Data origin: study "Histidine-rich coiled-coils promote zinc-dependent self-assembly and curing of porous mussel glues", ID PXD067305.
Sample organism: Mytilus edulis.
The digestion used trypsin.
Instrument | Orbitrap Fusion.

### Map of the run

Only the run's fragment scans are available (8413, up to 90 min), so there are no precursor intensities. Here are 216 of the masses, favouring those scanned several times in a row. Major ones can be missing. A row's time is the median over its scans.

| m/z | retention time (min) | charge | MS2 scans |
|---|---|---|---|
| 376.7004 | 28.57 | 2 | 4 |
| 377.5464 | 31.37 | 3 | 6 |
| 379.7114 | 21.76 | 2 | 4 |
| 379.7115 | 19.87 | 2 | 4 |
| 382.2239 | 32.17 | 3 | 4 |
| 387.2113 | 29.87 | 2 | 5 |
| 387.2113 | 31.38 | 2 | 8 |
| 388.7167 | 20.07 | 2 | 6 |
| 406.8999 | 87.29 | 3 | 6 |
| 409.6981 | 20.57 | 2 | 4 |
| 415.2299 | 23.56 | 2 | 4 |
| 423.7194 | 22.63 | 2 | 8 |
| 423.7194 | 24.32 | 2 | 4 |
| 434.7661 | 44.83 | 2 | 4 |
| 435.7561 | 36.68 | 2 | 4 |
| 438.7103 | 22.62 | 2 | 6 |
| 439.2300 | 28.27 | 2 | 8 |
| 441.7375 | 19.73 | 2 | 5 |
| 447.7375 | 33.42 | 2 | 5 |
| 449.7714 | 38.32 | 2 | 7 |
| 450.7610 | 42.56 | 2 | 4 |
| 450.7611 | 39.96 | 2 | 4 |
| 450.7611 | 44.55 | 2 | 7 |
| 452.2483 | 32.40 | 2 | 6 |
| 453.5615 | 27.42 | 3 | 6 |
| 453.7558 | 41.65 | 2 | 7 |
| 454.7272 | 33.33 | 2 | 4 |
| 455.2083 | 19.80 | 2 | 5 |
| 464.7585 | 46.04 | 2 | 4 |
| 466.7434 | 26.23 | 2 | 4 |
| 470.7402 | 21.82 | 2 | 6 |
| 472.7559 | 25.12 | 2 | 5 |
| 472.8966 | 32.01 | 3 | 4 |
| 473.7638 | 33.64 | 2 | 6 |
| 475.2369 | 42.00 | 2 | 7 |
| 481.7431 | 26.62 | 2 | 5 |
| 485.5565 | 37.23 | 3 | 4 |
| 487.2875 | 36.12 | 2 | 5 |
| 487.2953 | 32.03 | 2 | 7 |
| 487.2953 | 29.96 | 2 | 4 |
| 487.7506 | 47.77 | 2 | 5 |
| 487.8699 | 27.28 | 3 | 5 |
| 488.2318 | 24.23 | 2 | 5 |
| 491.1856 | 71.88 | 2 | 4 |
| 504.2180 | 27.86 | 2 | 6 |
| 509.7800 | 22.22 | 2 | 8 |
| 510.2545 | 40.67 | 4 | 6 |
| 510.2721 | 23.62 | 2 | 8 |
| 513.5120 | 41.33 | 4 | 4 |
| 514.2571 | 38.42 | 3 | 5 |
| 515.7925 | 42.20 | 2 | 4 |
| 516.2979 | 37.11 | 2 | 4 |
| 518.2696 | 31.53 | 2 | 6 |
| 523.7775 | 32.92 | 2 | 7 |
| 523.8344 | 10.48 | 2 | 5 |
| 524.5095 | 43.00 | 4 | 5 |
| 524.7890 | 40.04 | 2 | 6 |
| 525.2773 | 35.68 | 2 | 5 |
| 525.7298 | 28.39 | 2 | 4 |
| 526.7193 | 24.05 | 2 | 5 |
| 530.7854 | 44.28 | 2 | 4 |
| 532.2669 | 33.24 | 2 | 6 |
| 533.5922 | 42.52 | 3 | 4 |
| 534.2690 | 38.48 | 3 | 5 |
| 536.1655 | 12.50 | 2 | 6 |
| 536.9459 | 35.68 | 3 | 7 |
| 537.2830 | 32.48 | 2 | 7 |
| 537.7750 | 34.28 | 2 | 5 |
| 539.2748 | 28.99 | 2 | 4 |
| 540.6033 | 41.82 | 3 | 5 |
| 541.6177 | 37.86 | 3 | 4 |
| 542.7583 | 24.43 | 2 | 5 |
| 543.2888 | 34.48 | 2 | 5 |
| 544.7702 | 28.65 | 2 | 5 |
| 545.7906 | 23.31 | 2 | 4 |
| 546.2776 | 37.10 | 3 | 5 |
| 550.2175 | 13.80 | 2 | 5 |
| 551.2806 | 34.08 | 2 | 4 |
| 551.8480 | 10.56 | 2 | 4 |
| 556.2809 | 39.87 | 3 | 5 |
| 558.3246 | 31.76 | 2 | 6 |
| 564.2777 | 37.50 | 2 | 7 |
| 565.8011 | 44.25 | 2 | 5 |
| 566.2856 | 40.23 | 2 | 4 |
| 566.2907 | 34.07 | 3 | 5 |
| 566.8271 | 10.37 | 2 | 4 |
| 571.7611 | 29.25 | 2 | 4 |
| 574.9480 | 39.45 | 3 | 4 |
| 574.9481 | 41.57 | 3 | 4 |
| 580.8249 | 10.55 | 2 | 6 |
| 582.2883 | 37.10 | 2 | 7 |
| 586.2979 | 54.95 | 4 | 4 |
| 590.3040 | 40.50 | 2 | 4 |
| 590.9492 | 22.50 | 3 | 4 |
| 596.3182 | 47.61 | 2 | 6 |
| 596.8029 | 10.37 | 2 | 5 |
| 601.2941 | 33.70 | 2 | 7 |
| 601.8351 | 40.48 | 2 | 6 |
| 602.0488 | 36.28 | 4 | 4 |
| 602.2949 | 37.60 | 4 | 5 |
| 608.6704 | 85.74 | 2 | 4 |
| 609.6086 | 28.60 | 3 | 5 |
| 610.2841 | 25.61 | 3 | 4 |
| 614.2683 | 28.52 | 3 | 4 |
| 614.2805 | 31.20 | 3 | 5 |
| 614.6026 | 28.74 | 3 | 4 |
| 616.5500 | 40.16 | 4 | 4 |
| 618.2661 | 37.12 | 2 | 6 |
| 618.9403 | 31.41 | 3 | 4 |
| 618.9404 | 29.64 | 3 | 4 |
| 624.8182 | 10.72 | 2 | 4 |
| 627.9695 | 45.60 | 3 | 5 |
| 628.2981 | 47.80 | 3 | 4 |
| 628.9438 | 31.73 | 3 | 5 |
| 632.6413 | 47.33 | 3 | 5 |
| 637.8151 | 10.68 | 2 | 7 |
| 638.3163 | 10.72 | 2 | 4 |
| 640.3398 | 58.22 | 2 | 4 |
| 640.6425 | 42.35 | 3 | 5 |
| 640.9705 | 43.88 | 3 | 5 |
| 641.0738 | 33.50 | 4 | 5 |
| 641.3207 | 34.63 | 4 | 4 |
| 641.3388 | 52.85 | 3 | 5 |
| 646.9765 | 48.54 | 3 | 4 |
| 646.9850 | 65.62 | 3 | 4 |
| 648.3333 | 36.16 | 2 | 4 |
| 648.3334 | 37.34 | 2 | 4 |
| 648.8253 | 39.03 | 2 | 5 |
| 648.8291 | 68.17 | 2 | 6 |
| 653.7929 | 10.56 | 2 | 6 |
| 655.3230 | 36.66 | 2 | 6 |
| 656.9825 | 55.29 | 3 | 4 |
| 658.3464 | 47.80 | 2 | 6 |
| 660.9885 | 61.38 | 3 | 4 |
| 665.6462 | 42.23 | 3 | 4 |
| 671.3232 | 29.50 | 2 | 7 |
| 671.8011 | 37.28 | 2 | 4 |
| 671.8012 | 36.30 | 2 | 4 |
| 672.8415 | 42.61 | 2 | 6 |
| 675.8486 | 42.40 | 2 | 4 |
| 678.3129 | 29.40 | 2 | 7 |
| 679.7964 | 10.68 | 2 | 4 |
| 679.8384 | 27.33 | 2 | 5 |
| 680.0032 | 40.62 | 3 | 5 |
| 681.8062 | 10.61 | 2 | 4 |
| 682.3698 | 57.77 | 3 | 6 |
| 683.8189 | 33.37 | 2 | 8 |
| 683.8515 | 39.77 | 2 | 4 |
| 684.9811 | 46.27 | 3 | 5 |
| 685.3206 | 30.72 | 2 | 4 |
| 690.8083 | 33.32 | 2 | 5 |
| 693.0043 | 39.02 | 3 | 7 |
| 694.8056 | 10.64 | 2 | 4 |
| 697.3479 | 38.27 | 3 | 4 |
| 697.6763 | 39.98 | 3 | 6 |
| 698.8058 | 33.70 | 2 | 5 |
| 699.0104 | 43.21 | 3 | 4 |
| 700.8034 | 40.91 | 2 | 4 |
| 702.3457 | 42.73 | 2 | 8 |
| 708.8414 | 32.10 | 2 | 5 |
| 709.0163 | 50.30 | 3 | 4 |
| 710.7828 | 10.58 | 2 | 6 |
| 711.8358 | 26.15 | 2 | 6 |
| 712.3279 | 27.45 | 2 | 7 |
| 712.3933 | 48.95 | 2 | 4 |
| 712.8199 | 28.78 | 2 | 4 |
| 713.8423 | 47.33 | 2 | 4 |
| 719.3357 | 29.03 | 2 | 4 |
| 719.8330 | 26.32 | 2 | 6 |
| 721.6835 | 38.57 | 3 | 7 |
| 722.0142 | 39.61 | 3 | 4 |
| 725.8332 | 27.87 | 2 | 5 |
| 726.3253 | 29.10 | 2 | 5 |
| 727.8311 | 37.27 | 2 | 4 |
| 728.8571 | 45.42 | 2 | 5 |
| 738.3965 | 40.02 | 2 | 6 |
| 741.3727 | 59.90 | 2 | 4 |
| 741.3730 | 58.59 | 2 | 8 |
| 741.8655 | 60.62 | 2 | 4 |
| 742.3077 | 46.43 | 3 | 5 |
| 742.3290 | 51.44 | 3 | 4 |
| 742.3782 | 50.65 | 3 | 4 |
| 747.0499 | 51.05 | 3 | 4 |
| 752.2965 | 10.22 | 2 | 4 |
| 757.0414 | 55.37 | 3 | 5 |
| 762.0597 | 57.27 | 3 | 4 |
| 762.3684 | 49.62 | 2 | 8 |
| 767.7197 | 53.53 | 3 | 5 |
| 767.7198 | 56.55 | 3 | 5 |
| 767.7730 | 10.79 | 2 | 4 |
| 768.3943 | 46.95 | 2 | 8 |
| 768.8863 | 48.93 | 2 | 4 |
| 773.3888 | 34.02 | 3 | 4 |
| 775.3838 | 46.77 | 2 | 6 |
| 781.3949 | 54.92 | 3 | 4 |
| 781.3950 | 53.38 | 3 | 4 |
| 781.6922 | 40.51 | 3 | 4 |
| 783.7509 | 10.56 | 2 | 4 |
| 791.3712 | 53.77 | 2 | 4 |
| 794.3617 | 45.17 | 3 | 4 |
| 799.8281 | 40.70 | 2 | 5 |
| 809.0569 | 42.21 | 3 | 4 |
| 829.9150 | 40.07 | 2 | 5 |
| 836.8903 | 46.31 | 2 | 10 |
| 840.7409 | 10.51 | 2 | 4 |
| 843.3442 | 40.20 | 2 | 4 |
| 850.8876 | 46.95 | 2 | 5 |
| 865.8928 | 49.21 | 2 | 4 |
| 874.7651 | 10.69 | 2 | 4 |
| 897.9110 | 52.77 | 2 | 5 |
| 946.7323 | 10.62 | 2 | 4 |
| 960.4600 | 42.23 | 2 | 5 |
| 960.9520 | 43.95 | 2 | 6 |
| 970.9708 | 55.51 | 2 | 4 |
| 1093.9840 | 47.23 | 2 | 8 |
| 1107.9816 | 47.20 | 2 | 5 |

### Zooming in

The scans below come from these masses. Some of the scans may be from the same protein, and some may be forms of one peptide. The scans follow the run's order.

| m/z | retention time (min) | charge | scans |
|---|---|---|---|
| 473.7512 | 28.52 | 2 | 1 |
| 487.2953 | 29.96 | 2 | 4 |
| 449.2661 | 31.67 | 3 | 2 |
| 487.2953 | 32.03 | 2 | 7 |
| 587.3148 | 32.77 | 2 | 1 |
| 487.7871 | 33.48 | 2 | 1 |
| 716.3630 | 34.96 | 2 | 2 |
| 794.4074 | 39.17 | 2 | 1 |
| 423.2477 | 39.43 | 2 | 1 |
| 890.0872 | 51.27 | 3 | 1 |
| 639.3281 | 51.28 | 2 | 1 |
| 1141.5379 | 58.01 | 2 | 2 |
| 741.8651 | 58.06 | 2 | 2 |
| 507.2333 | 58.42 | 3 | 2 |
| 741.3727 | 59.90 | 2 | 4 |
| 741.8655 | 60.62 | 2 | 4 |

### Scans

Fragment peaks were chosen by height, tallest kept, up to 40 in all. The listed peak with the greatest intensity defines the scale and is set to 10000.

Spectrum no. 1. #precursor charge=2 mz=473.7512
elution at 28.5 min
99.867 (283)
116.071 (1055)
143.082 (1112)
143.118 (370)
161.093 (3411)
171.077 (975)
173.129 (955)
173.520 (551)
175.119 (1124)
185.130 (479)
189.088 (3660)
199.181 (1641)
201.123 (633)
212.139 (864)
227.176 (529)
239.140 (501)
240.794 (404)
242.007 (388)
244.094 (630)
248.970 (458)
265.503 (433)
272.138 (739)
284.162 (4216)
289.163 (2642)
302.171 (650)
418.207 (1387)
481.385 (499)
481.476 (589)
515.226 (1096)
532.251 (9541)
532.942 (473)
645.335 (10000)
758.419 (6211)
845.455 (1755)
Shortlist: {"TSLINENR": 0.99}
From: Uncharacterized protein (MEDL_48358, A0A8S3TQ41)
Matched peaks: 161.093 (a2) | 171.077 (b2-18) | 173.129 (int(SL-28)) | 175.119 (y1) | 189.088 (b2) | 199.181 (int(LI-28)) | 201.123 (int(SL)) | 227.176 (int(LI)) | 244.094 (int(NE)) | 272.138 (y2-17) | 284.162 (b3-18) | 289.163 (y2) | 302.171 (b3) | 418.207 (y3) | 515.226 (y4-17) | 532.251 (y4) | 645.335 (y5) | 758.419 (y6) | 845.455 (y7)

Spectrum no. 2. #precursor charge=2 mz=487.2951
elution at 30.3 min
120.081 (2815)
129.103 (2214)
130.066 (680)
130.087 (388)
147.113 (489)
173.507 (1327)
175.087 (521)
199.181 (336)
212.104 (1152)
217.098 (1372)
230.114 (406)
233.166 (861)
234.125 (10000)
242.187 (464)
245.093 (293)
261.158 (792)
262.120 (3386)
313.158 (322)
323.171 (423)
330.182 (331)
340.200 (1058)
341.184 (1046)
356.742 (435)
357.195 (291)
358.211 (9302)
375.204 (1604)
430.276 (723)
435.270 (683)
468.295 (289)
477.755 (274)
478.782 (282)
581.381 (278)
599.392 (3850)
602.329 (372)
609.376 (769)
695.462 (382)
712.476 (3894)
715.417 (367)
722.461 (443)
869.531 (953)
Shortlist: {"NFILKPNK": 0.95}
From: Uncharacterized protein (MEDL_48358, A0A8S3TQ41)
Matched peaks: 120.081 (F immonium) | 129.103 (y1-18) | 130.087 (y1-17) | 147.113 (y1) | 212.104 (int(PN)) | 234.125 (a2) | 242.187 (int(LK)) | 245.093 (b2-17) | 261.158 (y2) | 262.120 (b2) | 340.200 (y3-18) | 341.184 (y3-17) | 356.742 (y6^2+) | 357.195 (b3-18) | 358.211 (y3) | 375.204 (b3) | 430.276 (y7^2+) | 468.295 (y4-18) | 478.782 (p-17^2+) | 599.392 (y5) | 712.476 (y6)

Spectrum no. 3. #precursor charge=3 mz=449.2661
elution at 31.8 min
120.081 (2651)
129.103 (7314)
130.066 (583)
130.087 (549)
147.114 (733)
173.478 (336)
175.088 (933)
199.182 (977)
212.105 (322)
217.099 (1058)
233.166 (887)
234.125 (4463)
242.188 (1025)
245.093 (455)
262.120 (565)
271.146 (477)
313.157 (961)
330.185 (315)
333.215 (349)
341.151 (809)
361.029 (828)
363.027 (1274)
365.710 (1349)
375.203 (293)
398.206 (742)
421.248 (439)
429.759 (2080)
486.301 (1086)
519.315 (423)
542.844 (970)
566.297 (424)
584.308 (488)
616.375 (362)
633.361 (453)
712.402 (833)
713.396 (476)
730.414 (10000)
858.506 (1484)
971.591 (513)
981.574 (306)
Relative to scan 2, the neutral mass is about 372.20 Da heavier. The peaks in common include scan 2's b2, b3 and y1. Shifted by that mass, divided by the ion's charge: that scan's y2 to 633.361 (y5 here), y3 to 730.414 (y6 here), y5 to 971.591 (y8 here), y6^2+ to 542.844 (y9^2+ here).
Shortlist: {"NFILKPNK[+58.0055]SVK": 0.75}
From: Uncharacterized protein (MEDL_48358, A0A8S3TQ41), if the peptide is right
Matched peaks: 120.081 (F immonium) | 129.103 (y1-18) | 130.087 (y1-17) | 147.114 (y1) | 212.105 (int(PN)) | 234.125 (a2) | 242.188 (int(LK)) | 245.093 (b2-17) | 262.120 (b2) | 333.215 (y3) | 365.710 (y6^2+) | 375.203 (b3) | 398.206 (int(PNK[+58.0055])) | 421.248 (y7-17^2+) | 429.759 (y7^2+) | 486.301 (y8^2+) | 519.315 (y4) | 542.844 (y9^2+) | 584.308 (int(PNK[+58.0055]SV)) | 633.361 (y5) | 712.402 (y6-18) | 730.414 (y6) | 858.506 (y7) | 971.591 (y8)

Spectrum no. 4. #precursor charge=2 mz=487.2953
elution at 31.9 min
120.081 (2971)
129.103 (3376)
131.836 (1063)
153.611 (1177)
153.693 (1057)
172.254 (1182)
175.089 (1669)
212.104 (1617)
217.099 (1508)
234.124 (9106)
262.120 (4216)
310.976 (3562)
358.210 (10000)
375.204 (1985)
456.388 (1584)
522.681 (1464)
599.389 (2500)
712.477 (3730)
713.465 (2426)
Same precursor as scan 2, but 2 min later. Recurring here: that scan's b2, b3, y3, y5 and y6.
Shortlist: {"NFILKPNK": 0.60}
From: Uncharacterized protein (MEDL_48358, A0A8S3TQ41), if the peptide is right
Matched peaks: 120.081 (F immonium) | 129.103 (y1-18) | 212.104 (int(PN)) | 234.124 (a2) | 262.120 (b2) | 358.210 (y3) | 375.204 (b3) | 599.389 (y5) | 712.477 (y6)

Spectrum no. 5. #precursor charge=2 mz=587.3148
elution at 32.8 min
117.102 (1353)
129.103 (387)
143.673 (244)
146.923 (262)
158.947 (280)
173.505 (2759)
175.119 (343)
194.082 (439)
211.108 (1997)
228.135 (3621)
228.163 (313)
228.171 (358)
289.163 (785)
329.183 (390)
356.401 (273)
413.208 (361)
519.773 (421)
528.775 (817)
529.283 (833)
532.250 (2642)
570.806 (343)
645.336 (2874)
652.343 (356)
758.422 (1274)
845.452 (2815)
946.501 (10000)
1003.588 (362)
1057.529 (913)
Compared with scan 1, the neutral mass is about 227.13 Da heavier. Recurring here: that scan's y1, y2, y4, y5, y6 and y7.
Shortlist: {"VQTSLINENR": 0.99}
From: Uncharacterized protein (MEDL_48358, A0A8S3TQ41)
Matched peaks: 175.119 (y1) | 211.108 (b2-17) | 228.135 (b2) | 289.163 (y2) | 329.183 (b3) | 528.775 (y9-18^2+) | 532.250 (y4) | 645.336 (y5) | 758.422 (y6) | 845.452 (y7) | 946.501 (y8) | 1057.529 (y9-17)

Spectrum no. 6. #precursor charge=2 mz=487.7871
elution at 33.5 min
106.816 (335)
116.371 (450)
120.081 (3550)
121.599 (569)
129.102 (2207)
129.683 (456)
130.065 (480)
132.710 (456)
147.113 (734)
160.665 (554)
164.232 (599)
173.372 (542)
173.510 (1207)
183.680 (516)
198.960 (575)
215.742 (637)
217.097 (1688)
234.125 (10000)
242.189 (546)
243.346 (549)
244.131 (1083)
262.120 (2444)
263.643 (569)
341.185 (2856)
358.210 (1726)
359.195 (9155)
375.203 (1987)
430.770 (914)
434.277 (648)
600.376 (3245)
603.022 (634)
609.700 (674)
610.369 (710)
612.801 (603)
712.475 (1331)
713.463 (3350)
Compared with scan 2, the neutral mass is about 0.98 Da heavier. Recurring here: that scan's b2, b3 and y1. Moved by the same mass, divided by the ion's charge: that scan's y3 to 359.195, y5 to 600.376, y6 to 713.463, y7^2+ to 430.770.
Shortlist: {"NFILKPN[+0.9840]K": 0.95}
From: Uncharacterized protein (MEDL_48358, A0A8S3TQ41)
Matched peaks: 120.081 (F immonium) | 129.102 (y1-18) | 147.113 (y1) | 234.125 (a2) | 242.189 (int(LK)) | 244.131 (y2-18) | 262.120 (b2) | 341.185 (y3-18) | 359.195 (y3) | 375.203 (b3) | 430.770 (y7^2+) | 600.376 (y5) | 713.463 (y6)

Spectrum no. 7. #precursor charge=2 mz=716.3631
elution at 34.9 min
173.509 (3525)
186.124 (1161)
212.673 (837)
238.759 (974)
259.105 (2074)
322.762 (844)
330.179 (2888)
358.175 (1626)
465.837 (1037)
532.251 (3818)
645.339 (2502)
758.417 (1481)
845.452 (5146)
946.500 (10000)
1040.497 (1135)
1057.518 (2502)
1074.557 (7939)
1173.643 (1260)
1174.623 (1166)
Relative to scan 5, this peptide measures about 258.10 Da heavier. The peaks in common include scan 5's y4, y5, y6, y7 and y8.
Shortlist: {"GSNVQTSLINENR": 0.99}
From: Uncharacterized protein (MEDL_48358, A0A8S3TQ41)
Matched peaks: 259.105 (b3) | 330.179 (a4) | 358.175 (b4) | 532.251 (y4) | 645.339 (y5) | 758.417 (y6) | 845.452 (y7) | 946.500 (y8) | 1057.518 (y9-17) | 1074.557 (y9) | 1173.643 (y10)

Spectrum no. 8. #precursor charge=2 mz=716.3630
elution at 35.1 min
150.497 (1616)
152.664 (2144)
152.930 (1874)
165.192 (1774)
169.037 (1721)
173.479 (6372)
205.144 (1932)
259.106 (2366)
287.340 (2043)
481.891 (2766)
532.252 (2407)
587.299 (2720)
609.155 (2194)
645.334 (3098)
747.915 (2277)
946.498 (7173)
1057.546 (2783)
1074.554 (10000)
Same precursor as scan 7 and at about the same time. Recurring here: scan 7's b3, y4, y5, y8 and y9.
Shortlist: {"GSNVQTSLINENR": 0.90}
From: Uncharacterized protein (MEDL_48358, A0A8S3TQ41)
Matched peaks: 259.106 (b3) | 532.252 (y4) | 645.334 (y5) | 946.498 (y8) | 1057.546 (y9-17) | 1074.554 (y9)

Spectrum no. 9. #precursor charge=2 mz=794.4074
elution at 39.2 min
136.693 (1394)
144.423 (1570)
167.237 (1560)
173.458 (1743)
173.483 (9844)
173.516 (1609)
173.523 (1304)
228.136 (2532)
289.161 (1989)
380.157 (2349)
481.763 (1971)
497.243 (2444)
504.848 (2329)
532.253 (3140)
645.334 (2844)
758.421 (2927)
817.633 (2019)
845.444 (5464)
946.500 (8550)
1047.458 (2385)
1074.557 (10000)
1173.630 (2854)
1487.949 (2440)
Relative to scan 7, the neutral mass is about 156.09 Da heavier. The peaks in common include that scan's y4, y5, y6, y7, y8, y9 and y10.
Shortlist: {"GVGSNVQTSLINENR": 0.99}
From: Uncharacterized protein (MEDL_48358, A0A8S3TQ41)
Matched peaks: 228.136 (int(VQ)) | 289.161 (y2) | 497.243 (b6-17) | 532.253 (y4) | 645.334 (y5) | 758.421 (y6) | 845.444 (y7) | 946.500 (y8) | 1074.557 (y9) | 1173.630 (y10)

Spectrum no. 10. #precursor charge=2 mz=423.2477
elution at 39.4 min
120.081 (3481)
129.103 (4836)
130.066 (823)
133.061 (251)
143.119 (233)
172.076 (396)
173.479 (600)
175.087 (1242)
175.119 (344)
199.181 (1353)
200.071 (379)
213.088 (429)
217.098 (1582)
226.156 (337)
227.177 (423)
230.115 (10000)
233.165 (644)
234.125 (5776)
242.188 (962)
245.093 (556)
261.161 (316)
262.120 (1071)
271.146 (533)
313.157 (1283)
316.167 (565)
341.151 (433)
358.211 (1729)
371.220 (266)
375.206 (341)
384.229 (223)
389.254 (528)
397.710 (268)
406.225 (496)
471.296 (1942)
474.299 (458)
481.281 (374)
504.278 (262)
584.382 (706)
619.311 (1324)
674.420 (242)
Against scan 2, the neutral mass is about 128.09 Da lighter. Shared peaks include that scan's b2 and b3. Moved by the same mass: that scan's y2 to 133.061 (y1 here), y3 to 230.115 (y2 here), y5 to 471.296 (y4 here), y6 to 584.382 (y5 here).
Shortlist: {"NFILKPN": 0.98}
From: Uncharacterized protein (MEDL_48358, A0A8S3TQ41)
Matched peaks: 120.081 (F immonium) | 133.061 (y1) | 199.181 (int(IL-28)) | 213.088 (y2-17) | 226.156 (int(KP)) | 227.177 (int(IL)) | 230.115 (y2) | 233.165 (int(FI-28)) | 234.125 (a2) | 242.188 (int(LK)) | 245.093 (b2-17) | 261.161 (int(FI)) | 262.120 (b2) | 358.211 (y3) | 375.206 (b3) | 471.296 (y4) | 584.382 (y5)

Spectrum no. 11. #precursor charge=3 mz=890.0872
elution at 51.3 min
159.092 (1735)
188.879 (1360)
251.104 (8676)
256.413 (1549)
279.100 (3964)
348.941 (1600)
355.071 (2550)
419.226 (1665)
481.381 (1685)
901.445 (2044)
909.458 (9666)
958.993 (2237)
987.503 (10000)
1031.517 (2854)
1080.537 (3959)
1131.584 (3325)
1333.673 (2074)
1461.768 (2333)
Shortlist: {"DYETWGVGSNVQTSLINENREEK": 0.90}
From: Uncharacterized protein (MEDL_48358, A0A8S3TQ41)
Matched peaks: 159.092 (W immonium) | 251.104 (a2) | 279.100 (b2) | 909.458 (y16^2+) | 958.993 (y17^2+) | 987.503 (y18^2+) | 1031.517 (y8) | 1080.537 (y19^2+)

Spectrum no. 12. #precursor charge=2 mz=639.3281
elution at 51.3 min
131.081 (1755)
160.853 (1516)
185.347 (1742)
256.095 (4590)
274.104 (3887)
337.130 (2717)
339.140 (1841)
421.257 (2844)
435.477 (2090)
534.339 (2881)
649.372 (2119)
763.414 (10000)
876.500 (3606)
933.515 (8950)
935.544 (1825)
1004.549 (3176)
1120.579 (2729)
Shortlist: {"ASDAGINDLVFR": 0.99}
From: Uncharacterized protein (MEDL_48358, A0A8S3TQ41)
Matched peaks: 131.081 (a2) | 256.095 (b3-18) | 274.104 (b3) | 421.257 (y3) | 534.339 (y4) | 649.372 (y5) | 763.414 (y6) | 876.500 (y7) | 933.515 (y8) | 1004.549 (y9)

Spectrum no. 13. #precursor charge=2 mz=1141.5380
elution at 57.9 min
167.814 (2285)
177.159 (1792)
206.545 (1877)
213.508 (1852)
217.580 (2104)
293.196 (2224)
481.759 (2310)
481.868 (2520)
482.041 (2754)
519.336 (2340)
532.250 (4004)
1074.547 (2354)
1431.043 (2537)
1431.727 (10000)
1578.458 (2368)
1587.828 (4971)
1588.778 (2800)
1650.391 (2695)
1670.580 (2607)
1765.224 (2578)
Shortlist: {"DYETWGVGSNVQTSLINENR": 0.60}
From: Uncharacterized protein (MEDL_48358, A0A8S3TQ41), if the peptide is right
Matched peaks: 532.250 (y4) | 1074.547 (y9) | 1431.727 (y13) | 1587.828 (y15)

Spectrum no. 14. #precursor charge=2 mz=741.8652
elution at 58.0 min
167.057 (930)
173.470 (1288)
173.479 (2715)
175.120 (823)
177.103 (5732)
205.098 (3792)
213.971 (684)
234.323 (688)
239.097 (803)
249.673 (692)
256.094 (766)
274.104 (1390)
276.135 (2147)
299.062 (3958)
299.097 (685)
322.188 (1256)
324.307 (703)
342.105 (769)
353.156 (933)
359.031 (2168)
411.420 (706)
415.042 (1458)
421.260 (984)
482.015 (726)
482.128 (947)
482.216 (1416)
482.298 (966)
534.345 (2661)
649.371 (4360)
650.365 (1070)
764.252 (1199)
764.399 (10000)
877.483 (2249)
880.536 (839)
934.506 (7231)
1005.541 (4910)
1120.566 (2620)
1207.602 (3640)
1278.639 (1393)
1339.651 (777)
Against scan 12, the neutral mass is about 205.07 Da heavier. The peaks in common include scan 12's y3, y4 and y5.
Shortlist: {"GFASDAGIN[+0.9840]DLVFR": 0.99}
From: Uncharacterized protein (MEDL_48358, A0A8S3TQ41)
Matched peaks: 175.120 (y1) | 177.103 (a2) | 205.098 (b2) | 256.094 (int(ASD-18)) | 274.104 (int(ASD)) | 276.135 (b3) | 322.188 (y2) | 421.260 (y3) | 534.345 (y4) | 649.371 (y5) | 764.399 (y6) | 877.483 (y7) | 934.506 (y8) | 1005.541 (y9) | 1120.566 (y10) | 1207.602 (y11) | 1278.639 (y12)

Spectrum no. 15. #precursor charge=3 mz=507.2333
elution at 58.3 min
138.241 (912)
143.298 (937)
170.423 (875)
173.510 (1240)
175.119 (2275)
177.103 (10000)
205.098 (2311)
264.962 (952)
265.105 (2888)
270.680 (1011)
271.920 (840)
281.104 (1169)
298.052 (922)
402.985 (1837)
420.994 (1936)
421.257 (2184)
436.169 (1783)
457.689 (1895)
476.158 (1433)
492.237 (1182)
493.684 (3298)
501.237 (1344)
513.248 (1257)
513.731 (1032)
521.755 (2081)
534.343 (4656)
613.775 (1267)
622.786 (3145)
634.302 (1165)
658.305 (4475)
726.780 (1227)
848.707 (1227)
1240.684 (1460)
Shortlist: {"GFASDAGINDLVFR with a calcium ion in place of two protons (+37.947 Da) (unlocalised)": 0.40}
From: Uncharacterized protein (MEDL_48358, A0A8S3TQ41), if the peptide is right
Matched peaks: 175.119 (y1) | 177.103 (a2) | 205.098 (b2) | 421.257 (y3) | 501.237 (p-18^3+) | 521.755 (y9^2+) | 534.343 (y4) | 613.775 (y11-18^2+) | 622.786 (y11^2+) | 658.305 (y12^2+)

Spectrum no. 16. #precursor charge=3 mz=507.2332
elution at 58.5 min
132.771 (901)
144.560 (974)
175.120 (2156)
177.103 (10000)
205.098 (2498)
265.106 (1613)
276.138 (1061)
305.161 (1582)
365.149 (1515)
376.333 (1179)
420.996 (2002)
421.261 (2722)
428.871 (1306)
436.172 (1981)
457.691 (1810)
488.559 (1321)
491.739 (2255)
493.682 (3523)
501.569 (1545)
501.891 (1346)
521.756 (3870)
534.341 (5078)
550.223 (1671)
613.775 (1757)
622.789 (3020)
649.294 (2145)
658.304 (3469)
Shortlist: {"GFASDAGINDLVFR plus a calcium ion in place of two protons (+37.947 Da), site not determined": 0.40}
From: Uncharacterized protein (MEDL_48358, A0A8S3TQ41), if the peptide is right
Matched peaks: 175.120 (y1) | 177.103 (a2) | 205.098 (b2) | 276.138 (b3) | 305.161 (y2-17) | 421.261 (y3) | 501.569 (p-17^3+) | 521.756 (y9^2+) | 534.341 (y4) | 613.775 (y11-18^2+) | 622.789 (y11^2+) | 649.294 (y12-18^2+) | 658.304 (y12^2+)

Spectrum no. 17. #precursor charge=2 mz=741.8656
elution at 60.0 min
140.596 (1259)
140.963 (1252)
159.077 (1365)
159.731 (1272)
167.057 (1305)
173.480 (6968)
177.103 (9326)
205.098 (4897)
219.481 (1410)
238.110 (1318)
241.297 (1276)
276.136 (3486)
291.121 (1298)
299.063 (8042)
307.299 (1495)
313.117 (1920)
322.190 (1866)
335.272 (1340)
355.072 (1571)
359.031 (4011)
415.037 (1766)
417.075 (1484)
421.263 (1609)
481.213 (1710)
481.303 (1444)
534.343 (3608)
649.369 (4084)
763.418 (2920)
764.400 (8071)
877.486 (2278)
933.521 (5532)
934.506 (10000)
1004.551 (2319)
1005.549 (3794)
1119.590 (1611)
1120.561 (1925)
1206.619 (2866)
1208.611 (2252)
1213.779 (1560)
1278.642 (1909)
Same precursor as scan 14, but 2 min later. Shared peaks include that scan's y4, y5, y6, y7, y8, y9, y10 and y12.
Shortlist: {"GFASDAGIN[+0.9840]DLVFR": 0.99}
From: Uncharacterized protein (MEDL_48358, A0A8S3TQ41)
Matched peaks: 159.077 (int(AS)) | 177.103 (a2) | 205.098 (b2) | 276.136 (b3) | 322.190 (y2) | 421.263 (y3) | 534.343 (y4) | 649.369 (y5) | 764.400 (y6) | 877.486 (y7) | 934.506 (y8) | 1005.549 (y9) | 1120.561 (y10) | 1278.642 (y12)

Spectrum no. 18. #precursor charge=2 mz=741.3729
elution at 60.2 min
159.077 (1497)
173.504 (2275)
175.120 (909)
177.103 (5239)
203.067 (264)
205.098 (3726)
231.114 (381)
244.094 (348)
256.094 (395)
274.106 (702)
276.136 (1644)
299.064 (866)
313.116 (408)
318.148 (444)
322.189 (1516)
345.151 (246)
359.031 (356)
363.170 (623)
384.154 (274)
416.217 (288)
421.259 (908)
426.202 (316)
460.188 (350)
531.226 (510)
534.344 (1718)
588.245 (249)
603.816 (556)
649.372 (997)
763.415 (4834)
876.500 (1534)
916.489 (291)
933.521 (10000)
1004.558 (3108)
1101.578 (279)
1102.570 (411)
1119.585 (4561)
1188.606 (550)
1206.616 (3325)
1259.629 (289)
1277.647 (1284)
Relative to scan 14, this peptide measures about 0.98 Da lighter. Shared peaks include scan 14's b2, b3, y1, y2, y3, y4 and y5. Shifted by that mass: that scan's y6 to 763.415, y7 to 876.500, y8 to 933.521, y9 to 1004.558, y10 to 1119.585.
Shortlist: {"GFASDAGINDLVFR": 0.99}
From: Uncharacterized protein (MEDL_48358, A0A8S3TQ41)
Matched peaks: 159.077 (int(AS)) | 175.120 (y1) | 177.103 (a2) | 203.067 (int(SD)) | 205.098 (b2) | 244.094 (int(DAG)) | 256.094 (int(ASD-18)) | 274.106 (int(ASD)) | 276.136 (b3) | 322.189 (y2) | 363.170 (b4) | 421.259 (y3) | 460.188 (b5-18) | 531.226 (b6-18) | 534.344 (y4) | 588.245 (b7-18) | 603.816 (y11^2+) | 649.372 (y5) | 763.415 (y6) | 876.500 (y7) | 916.489 (y8-17) | 933.521 (y8) | 1004.558 (y9) | 1101.578 (y10-18) | 1119.585 (y10) | 1188.606 (y11-18) | 1206.616 (y11) | 1277.647 (y12)

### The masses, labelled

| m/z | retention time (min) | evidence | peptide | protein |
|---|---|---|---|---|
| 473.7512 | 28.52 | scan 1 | TSLINENR | Uncharacterized protein (A0A8S3TQ41) |
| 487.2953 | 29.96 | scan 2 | NFILKPNK | Uncharacterized protein (A0A8S3TQ41) |
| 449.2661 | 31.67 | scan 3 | NFILKPNK[+58.0055]SVK (uncertain) | Uncharacterized protein (A0A8S3TQ41), if the peptide is right |
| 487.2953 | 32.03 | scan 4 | NFILKPNK (uncertain) | Uncharacterized protein (A0A8S3TQ41), if the peptide is right |
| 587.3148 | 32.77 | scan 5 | VQTSLINENR | Uncharacterized protein (A0A8S3TQ41) |
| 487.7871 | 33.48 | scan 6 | NFILKPN[+0.9840]K | Uncharacterized protein (A0A8S3TQ41) |
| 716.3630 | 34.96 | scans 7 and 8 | GSNVQTSLINENR | Uncharacterized protein (A0A8S3TQ41) |
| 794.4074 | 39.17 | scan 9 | GVGSNVQTSLINENR | Uncharacterized protein (A0A8S3TQ41) |
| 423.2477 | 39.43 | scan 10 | NFILKPN | Uncharacterized protein (A0A8S3TQ41) |
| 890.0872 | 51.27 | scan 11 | DYETWGVGSNVQTSLINENREEK | Uncharacterized protein (A0A8S3TQ41) |
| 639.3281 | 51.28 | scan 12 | ASDAGINDLVFR | Uncharacterized protein (A0A8S3TQ41) |
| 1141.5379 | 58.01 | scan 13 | DYETWGVGSNVQTSLINENR (uncertain) | Uncharacterized protein (A0A8S3TQ41), if the peptide is right |
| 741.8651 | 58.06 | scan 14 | GFASDAGIN[+0.9840]DLVFR | Uncharacterized protein (A0A8S3TQ41) |
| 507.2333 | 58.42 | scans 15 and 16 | GFASDAGINDLVFR with a calcium ion in place of two protons (+37.947 Da); the site is not settled (only a guess) | Uncharacterized protein (A0A8S3TQ41), if the peptide is right |
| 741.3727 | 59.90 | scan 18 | GFASDAGINDLVFR | Uncharacterized protein (A0A8S3TQ41) |
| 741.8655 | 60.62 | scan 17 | GFASDAGIN[+0.9840]DLVFR | Uncharacterized protein (A0A8S3TQ41) |

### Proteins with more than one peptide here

- Scans 1, 2, 5, 6, 7, 8, 9, 10, 11, 12, 14, 17 and 18: 9 peptides of Uncharacterized protein (MEDL_48358, A0A8S3TQ41). These scans cover residues 1259-1266 and 1274-1310 of its 1320 residues. Scans 3, 4, 13, 15 and 16 may belong here too.